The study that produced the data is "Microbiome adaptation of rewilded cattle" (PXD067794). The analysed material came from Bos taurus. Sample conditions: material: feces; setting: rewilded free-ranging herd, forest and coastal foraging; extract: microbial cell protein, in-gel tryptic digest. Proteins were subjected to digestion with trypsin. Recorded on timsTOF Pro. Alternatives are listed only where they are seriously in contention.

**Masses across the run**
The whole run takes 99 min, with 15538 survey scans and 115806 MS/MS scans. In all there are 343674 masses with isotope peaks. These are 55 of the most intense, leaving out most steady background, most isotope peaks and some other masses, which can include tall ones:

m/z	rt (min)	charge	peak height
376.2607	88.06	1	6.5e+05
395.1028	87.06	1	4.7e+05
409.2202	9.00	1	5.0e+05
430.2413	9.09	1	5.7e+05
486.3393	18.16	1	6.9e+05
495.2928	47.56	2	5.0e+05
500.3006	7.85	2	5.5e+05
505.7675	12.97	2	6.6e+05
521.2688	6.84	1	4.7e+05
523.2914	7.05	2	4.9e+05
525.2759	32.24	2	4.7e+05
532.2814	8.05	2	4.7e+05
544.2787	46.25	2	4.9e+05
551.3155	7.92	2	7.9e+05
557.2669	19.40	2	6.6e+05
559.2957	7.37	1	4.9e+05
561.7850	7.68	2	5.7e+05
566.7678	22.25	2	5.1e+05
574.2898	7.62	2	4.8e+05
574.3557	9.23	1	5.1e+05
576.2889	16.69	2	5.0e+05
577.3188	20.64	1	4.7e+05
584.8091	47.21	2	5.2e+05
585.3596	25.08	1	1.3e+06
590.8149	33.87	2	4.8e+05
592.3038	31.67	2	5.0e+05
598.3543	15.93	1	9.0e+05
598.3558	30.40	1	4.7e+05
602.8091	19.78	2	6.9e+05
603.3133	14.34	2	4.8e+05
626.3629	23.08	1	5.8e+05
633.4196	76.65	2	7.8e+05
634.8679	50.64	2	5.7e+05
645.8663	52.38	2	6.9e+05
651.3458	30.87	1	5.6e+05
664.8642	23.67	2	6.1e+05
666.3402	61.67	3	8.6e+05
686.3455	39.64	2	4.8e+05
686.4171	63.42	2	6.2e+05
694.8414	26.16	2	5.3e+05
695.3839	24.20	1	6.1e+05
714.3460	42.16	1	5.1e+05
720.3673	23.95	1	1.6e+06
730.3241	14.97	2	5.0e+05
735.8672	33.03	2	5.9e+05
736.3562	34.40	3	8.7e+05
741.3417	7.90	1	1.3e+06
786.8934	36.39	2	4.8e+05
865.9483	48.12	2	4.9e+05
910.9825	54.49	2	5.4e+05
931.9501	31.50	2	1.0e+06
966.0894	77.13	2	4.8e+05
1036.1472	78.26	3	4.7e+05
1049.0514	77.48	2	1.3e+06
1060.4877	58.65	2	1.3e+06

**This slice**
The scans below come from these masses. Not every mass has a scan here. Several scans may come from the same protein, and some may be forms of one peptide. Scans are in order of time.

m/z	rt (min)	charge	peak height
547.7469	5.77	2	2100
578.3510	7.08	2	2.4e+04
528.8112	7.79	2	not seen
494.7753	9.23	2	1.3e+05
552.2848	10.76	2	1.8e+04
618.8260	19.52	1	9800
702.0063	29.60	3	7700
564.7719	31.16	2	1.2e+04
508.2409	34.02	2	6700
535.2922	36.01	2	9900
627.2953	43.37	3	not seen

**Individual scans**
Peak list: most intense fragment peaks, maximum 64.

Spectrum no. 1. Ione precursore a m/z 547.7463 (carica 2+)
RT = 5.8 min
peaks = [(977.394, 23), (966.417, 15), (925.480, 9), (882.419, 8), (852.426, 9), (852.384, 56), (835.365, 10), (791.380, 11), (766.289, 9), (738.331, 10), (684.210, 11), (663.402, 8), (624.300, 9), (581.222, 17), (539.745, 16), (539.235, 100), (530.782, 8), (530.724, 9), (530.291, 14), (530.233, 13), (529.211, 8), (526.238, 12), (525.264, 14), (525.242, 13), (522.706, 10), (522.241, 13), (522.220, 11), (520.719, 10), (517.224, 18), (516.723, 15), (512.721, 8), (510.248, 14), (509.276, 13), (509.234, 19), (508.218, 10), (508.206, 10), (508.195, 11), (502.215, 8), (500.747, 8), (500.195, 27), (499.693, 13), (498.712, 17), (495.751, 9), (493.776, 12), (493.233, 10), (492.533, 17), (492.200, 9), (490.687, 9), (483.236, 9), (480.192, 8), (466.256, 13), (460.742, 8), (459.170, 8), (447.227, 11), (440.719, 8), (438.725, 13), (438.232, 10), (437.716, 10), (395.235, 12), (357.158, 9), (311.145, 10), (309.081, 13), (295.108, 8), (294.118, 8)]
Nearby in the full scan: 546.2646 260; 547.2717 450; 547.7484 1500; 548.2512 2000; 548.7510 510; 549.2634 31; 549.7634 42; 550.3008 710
Putative peptide: [+57.0215]-ANNNDNTFK [good, 85%]
From: Fibrinogen alpha chain (FGA, P02672)
Labelled peaks: 357.158 b3, 395.235 y3, 509.276 y4, 539.235 prec-17^2+, 624.300 y5, 738.331 y6, 835.365 y7-17, 852.384 y7, 966.417 y8

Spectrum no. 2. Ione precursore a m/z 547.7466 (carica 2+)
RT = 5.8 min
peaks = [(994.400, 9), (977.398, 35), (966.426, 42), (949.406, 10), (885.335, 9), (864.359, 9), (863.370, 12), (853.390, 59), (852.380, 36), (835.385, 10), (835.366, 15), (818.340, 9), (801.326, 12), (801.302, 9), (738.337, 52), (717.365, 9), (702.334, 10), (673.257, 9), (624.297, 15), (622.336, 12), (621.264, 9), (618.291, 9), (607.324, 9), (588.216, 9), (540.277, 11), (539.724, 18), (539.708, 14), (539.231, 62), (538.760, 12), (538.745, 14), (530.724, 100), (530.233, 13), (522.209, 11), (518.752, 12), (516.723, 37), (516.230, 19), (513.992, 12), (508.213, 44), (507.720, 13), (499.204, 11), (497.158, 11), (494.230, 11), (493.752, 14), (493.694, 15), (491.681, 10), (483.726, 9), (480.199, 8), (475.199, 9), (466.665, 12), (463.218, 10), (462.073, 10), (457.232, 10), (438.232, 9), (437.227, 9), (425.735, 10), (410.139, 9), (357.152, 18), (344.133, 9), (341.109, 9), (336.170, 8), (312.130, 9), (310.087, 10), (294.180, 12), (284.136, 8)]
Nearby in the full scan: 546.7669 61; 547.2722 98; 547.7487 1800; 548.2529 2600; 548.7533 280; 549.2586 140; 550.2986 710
The same precursor as scan 1 and at about the same time. Recurring here: scan 1's b3, y5, y6, y7 and y8.
Putative peptide: [+57.0215]-ANNNDNTFK [good, 90%]
From: Fibrinogen alpha chain (FGA, P02672)
Labelled peaks: 294.180 y2, 357.152 b3, 475.199 y8-17^2+, 538.745 prec-18^2+, 539.231 prec-17^2+, 624.297 y5, 738.337 y6, 801.302 b7, 835.366 y7-17, 852.380 y7, 949.406 y8-17, 966.426 y8

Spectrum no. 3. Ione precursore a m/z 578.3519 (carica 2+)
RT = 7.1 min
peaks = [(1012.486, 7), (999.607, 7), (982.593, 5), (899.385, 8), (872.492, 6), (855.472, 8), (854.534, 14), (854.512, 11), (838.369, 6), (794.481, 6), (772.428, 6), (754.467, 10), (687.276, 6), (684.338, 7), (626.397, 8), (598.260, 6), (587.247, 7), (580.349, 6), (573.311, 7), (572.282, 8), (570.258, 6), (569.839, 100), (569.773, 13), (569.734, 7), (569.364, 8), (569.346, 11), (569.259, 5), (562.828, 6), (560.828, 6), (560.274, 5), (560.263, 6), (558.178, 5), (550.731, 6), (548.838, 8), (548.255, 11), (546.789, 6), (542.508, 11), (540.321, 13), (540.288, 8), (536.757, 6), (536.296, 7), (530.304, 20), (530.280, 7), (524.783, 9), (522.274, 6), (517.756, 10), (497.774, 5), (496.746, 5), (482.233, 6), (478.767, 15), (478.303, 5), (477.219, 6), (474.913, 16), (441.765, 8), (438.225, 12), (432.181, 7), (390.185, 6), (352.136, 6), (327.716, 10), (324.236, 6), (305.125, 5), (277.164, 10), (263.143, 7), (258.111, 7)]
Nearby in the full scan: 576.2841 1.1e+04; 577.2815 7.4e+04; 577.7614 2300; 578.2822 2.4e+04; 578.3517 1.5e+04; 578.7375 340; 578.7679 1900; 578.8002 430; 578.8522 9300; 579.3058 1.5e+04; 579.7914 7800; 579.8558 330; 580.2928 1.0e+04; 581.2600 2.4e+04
Putative peptide: RKVIEQVQR [good, 90%]
From: Fibrinogen alpha chain (FGA, P02672)
Labelled peaks: 530.304 y4, 569.346 prec-18^2+, 569.839 prec-17^2+, 626.397 b5, 754.467 b6, 772.428 y6, 999.607 y8

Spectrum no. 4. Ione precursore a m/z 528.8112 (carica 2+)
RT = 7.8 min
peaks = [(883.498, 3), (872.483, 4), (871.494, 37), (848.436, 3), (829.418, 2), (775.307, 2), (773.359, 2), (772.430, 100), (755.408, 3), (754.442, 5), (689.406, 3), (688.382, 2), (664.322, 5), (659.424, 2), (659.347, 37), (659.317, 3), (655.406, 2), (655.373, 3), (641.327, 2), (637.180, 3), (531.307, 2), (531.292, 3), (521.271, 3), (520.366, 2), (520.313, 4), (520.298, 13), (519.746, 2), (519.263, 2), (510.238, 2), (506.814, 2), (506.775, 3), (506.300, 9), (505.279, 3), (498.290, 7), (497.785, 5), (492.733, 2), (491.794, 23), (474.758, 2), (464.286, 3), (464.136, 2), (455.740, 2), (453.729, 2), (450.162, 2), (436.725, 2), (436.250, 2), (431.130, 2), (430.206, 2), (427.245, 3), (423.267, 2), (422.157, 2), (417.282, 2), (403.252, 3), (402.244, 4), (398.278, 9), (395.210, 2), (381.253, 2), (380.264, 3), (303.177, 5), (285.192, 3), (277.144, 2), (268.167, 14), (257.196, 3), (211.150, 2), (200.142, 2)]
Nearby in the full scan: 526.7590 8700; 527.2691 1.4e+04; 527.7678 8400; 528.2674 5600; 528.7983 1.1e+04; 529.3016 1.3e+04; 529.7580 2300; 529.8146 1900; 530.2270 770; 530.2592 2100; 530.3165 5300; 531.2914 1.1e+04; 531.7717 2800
Putative peptide: [+57.0215]-KVIEQVQR [tentative, 55%] or K[+57.0215]VIEQVQR [speculative, 30%]
From: Fibrinogen alpha chain (FGA, P02672)
Labelled peaks for the first candidate: 257.196 a2, 268.167 b2-17, 285.192 b2, 303.177 y2, 380.264 b3-18, 381.253 b3-17, 398.278 b3, 402.244 y3, 427.245 y7-18^2+, 436.250 y7^2+, 520.298 prec-17^2+, 641.327 y5-18, 655.373 b5, 659.347 y5, 754.442 b6, 755.408 y6-17, 772.430 y6, 871.494 y7

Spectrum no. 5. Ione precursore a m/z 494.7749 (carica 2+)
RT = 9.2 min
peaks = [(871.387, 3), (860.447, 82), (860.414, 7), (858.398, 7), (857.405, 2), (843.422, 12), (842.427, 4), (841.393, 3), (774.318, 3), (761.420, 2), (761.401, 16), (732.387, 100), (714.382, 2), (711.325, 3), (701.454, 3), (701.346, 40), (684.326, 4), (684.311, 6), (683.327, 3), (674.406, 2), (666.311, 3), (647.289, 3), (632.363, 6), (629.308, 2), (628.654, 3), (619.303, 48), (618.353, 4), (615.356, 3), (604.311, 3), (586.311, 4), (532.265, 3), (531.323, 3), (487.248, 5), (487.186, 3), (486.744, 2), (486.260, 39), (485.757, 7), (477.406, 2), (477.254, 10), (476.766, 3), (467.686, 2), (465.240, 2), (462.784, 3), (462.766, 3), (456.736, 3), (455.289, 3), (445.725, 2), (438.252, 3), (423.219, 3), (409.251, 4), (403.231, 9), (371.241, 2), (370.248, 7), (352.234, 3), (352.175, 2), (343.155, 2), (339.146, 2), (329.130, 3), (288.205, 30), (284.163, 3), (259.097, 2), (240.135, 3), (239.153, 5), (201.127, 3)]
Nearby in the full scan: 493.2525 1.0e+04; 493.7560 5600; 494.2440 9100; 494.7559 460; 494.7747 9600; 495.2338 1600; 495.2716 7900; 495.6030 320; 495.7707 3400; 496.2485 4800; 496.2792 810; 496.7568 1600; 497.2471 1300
Putative peptide: KQISEDLR [firm, 99%]
From: Fibrinogen alpha chain (FGA, P02672)
Labelled peaks: 239.153 b2-18, 240.135 b2-17, 288.205 y2, 352.234 b3-18, 370.248 b3, 403.231 y3, 486.260 prec-17^2+, 532.265 y4, 586.311 b5, 619.303 y5, 683.327 b6-18, 684.326 b6-17, 701.346 b6, 714.382 y6-18, 732.387 y6, 842.427 y7-18, 843.422 y7-17, 860.447 y7

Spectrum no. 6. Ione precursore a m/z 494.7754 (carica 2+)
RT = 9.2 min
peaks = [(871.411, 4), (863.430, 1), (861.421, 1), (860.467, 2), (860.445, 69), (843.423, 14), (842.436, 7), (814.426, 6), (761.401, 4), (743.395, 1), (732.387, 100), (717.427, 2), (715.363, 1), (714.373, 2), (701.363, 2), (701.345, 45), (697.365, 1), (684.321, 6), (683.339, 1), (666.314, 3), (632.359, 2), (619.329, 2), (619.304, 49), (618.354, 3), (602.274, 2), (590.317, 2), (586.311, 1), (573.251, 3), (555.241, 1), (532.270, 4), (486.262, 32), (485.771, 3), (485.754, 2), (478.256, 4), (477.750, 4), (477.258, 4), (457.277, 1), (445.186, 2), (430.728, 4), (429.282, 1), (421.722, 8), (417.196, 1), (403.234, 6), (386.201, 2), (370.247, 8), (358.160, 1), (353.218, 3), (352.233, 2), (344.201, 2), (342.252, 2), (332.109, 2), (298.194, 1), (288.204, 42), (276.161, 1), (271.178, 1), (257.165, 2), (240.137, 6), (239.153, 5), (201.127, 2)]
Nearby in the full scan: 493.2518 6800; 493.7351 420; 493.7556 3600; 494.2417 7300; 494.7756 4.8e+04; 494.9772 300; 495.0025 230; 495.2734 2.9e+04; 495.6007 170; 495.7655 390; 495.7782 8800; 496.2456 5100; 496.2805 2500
Same precursor as scan 5 and at about the same time. Shared peaks include that scan's b5, b6, y2, y3, y4, y5, y6 and y7.
Putative peptide: KQISEDLR [firm, 99%]
From: Fibrinogen alpha chain (FGA, P02672)
Labelled peaks: 239.153 b2-18, 240.137 b2-17, 257.165 b2, 271.178 y2-17, 288.204 y2, 332.109 int. SED, 342.252 a3, 352.233 b3-18, 353.218 b3-17, 358.160 int. EDL, 370.247 b3, 386.201 y3-17, 403.234 y3, 421.722 y7-18^2+, 429.282 a4, 430.728 y7^2+, 457.277 b4, 485.771 prec-18^2+, 486.262 prec-17^2+, 532.270 y4, 586.311 b5, 602.274 y5-17, 619.304 y5, 683.339 b6-18, 684.321 b6-17, 701.345 b6, 714.373 y6-18, 715.363 y6-17, 732.387 y6, 814.426 b7, 842.436 y7-18, 843.423 y7-17, 860.445 y7

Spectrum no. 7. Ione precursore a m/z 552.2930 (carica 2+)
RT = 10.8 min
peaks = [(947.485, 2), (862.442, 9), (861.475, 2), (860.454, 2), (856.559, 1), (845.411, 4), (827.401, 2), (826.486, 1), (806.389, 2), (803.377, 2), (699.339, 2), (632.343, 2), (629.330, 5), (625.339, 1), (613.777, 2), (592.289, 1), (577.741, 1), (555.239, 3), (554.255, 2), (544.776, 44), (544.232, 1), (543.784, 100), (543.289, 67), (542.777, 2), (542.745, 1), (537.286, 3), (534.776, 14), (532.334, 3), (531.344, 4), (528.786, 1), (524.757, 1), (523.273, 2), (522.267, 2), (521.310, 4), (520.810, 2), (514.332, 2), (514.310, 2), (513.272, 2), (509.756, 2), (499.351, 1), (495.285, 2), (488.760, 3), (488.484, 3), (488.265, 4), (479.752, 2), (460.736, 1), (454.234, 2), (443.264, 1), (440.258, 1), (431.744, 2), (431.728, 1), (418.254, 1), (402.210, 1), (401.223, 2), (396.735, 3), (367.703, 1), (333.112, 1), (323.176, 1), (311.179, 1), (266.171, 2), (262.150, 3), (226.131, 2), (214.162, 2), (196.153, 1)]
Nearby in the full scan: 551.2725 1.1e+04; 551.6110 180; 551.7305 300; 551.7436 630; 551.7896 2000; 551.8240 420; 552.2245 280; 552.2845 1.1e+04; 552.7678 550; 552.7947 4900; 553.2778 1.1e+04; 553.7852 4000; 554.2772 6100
Putative peptide: QISEDLRSR [good, 95%]
From: Fibrinogen alpha chain (FGA, P02672)
Labelled peaks: 262.150 y2, 266.171 y4^2+, 401.223 y3-17, 418.254 y3, 431.728 y7^2+, 479.752 y8-17^2+, 488.265 y8^2+, 514.310 y4-17, 531.344 y4, 543.289 prec-18^2+, 543.784 prec-17^2+, 555.239 b5-18, 629.330 y5-17, 845.411 y7-17, 862.442 y7

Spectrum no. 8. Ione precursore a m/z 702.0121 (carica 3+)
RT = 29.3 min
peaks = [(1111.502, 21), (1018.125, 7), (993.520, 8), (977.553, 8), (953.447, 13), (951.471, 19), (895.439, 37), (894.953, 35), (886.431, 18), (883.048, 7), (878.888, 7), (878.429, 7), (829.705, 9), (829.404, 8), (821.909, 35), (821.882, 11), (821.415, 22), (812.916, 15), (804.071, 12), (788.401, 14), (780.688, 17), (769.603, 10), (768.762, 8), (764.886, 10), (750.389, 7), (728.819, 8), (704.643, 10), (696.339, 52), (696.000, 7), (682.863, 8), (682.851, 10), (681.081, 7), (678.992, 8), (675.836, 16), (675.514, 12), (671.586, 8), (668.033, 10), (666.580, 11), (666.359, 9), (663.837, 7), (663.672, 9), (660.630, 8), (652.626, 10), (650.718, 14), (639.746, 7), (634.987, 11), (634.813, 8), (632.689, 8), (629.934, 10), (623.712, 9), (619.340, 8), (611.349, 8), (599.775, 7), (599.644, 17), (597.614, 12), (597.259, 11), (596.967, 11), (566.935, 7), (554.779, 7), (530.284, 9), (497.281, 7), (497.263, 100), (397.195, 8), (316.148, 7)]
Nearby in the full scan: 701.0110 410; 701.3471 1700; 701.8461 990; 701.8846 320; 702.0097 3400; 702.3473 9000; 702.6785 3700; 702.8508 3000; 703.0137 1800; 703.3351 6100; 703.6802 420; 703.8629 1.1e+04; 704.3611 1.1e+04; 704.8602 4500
Putative peptide: DSLFNYQKN[+0.9840]SKDSNTLTK [tentative, 55%] or DSLFNYQ[+0.9840]KNSKDSNTLTK [speculative, 10%]
From: Fibrinogen alpha chain (FGA, P02672), if the peptide is right
Labelled peaks for the first candidate: 316.148 b3, 497.263 y9^2+, 554.779 y10^2+, 596.967 y15^3+, 599.775 b10^2+, 663.672 y17^3+, 682.851 y12^2+, 696.000 prec-18^3+, 696.339 prec-17^3+, 821.415 y14^2+, 821.882 b14^2+, 886.431 y15-17^2+, 894.953 y15^2+, 951.471 y16^2+, 993.520 y9, 1111.502 b9

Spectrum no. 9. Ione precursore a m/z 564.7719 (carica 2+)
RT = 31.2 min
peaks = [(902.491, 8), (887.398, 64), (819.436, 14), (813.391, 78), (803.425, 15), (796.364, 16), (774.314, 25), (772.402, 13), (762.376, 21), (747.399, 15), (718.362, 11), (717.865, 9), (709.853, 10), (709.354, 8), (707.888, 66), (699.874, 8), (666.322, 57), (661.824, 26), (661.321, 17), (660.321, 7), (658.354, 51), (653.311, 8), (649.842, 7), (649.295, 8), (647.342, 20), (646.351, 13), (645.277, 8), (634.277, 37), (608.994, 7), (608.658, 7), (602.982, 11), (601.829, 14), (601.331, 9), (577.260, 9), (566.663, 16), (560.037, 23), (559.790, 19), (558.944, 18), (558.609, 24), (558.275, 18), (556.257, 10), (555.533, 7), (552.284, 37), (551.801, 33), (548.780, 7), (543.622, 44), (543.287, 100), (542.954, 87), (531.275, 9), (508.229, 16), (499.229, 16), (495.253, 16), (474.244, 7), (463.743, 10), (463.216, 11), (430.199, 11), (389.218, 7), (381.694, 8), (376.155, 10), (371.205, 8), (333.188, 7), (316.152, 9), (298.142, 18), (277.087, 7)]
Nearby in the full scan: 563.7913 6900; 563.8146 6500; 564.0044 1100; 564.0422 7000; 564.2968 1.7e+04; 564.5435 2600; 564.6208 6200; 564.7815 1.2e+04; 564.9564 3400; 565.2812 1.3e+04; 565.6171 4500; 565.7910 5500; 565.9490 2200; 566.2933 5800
Putative peptide: DSLFNYQKN [firm, 99%]
From: Fibrinogen alpha chain (FGA, P02672)
Labelled peaks: 298.142 b3-18, 316.152 b3, 371.205 y3-18, 389.218 y3, 463.216 b4, 463.743 y7^2+, 552.284 y4, 556.257 prec-17^2+, 577.260 b5, 649.295 y5-17, 666.322 y5, 796.364 y6-17, 813.391 y6

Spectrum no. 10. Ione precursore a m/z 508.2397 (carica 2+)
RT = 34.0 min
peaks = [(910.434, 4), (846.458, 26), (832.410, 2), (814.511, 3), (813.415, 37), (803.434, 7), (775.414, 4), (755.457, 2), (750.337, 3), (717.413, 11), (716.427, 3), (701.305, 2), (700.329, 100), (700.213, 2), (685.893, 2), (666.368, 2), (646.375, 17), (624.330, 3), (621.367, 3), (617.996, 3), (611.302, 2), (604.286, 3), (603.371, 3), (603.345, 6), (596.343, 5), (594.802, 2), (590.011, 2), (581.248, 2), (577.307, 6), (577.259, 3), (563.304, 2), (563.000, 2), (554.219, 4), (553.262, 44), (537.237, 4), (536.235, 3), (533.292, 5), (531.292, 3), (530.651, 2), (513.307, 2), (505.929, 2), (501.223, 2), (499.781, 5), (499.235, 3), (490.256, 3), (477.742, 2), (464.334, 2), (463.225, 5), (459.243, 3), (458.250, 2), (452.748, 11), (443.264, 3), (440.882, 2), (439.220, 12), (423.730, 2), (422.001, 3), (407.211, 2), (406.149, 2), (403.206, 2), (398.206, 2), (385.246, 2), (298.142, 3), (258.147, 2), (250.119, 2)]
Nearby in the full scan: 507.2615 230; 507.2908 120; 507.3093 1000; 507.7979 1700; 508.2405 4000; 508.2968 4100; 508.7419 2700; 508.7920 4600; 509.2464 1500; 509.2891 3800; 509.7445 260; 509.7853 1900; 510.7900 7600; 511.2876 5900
Against scan 9, this peptide measures about 113.06 Da lighter. Recurring here: scan 9's b5. Shifted by that mass, divided by the ion's charge: scan 9's y4 to 439.220 (y3 here), y5 to 553.262 (y4 here), y6 to 700.329 (y5 here), y7^2+ to 407.211 (y6^2+ here).
Putative peptide: DSLFNYQ[+0.9840]K [good, 95%]
From: Fibrinogen alpha chain (FGA, P02672)
Labelled peaks: 258.147 y2-18, 298.142 b3-18, 407.211 y6^2+, 439.220 y3, 499.235 prec-18^2+, 536.235 y4-17, 553.262 y4, 577.259 b5, 700.329 y5, 813.415 y6

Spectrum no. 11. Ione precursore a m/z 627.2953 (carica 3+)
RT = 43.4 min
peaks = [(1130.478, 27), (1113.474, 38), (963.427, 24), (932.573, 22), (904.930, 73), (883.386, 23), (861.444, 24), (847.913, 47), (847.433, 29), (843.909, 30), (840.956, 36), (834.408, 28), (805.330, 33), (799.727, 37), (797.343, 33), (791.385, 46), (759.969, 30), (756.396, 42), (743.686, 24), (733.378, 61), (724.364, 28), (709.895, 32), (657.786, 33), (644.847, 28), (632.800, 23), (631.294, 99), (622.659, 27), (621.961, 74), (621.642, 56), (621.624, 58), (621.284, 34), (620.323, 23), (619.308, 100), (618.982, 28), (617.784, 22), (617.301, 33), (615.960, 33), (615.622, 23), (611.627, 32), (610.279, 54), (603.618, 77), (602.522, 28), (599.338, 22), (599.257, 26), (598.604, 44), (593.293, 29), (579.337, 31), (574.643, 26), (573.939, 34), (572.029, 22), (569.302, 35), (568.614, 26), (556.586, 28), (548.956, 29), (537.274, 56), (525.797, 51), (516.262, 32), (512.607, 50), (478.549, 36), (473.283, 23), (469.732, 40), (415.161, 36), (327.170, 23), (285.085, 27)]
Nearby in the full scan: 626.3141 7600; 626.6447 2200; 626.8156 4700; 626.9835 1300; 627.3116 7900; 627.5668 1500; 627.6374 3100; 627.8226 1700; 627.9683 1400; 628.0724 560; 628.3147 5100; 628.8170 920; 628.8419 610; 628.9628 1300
Putative peptide: no reliable match

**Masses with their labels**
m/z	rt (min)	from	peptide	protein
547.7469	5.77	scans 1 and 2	[+57.0215]-ANNNDNTFK	FGA
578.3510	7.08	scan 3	RKVIEQVQR	FGA
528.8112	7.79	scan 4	[+57.0215]-KVIEQVQR (site uncertain)	FGA
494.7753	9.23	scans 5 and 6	KQISEDLR	FGA
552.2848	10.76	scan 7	QISEDLRSR	FGA
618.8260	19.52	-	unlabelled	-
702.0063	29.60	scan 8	DSLFNYQKN[+0.9840]SKDSNTLTK (uncertain)	FGA, if the peptide is right
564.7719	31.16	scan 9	DSLFNYQKN	FGA
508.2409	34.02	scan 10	DSLFNYQ[+0.9840]K	FGA
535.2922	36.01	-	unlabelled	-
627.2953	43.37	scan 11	unlabelled	-

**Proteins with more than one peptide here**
- Scans 1, 2, 3, 4, 5, 6, 7, 9 and 10: 7 peptides of Fibrinogen alpha chain (FGA, P02672). These scans cover residues 93-101, 123-140 and 146-154 of its 615 residues. Scan 8 may belong here too.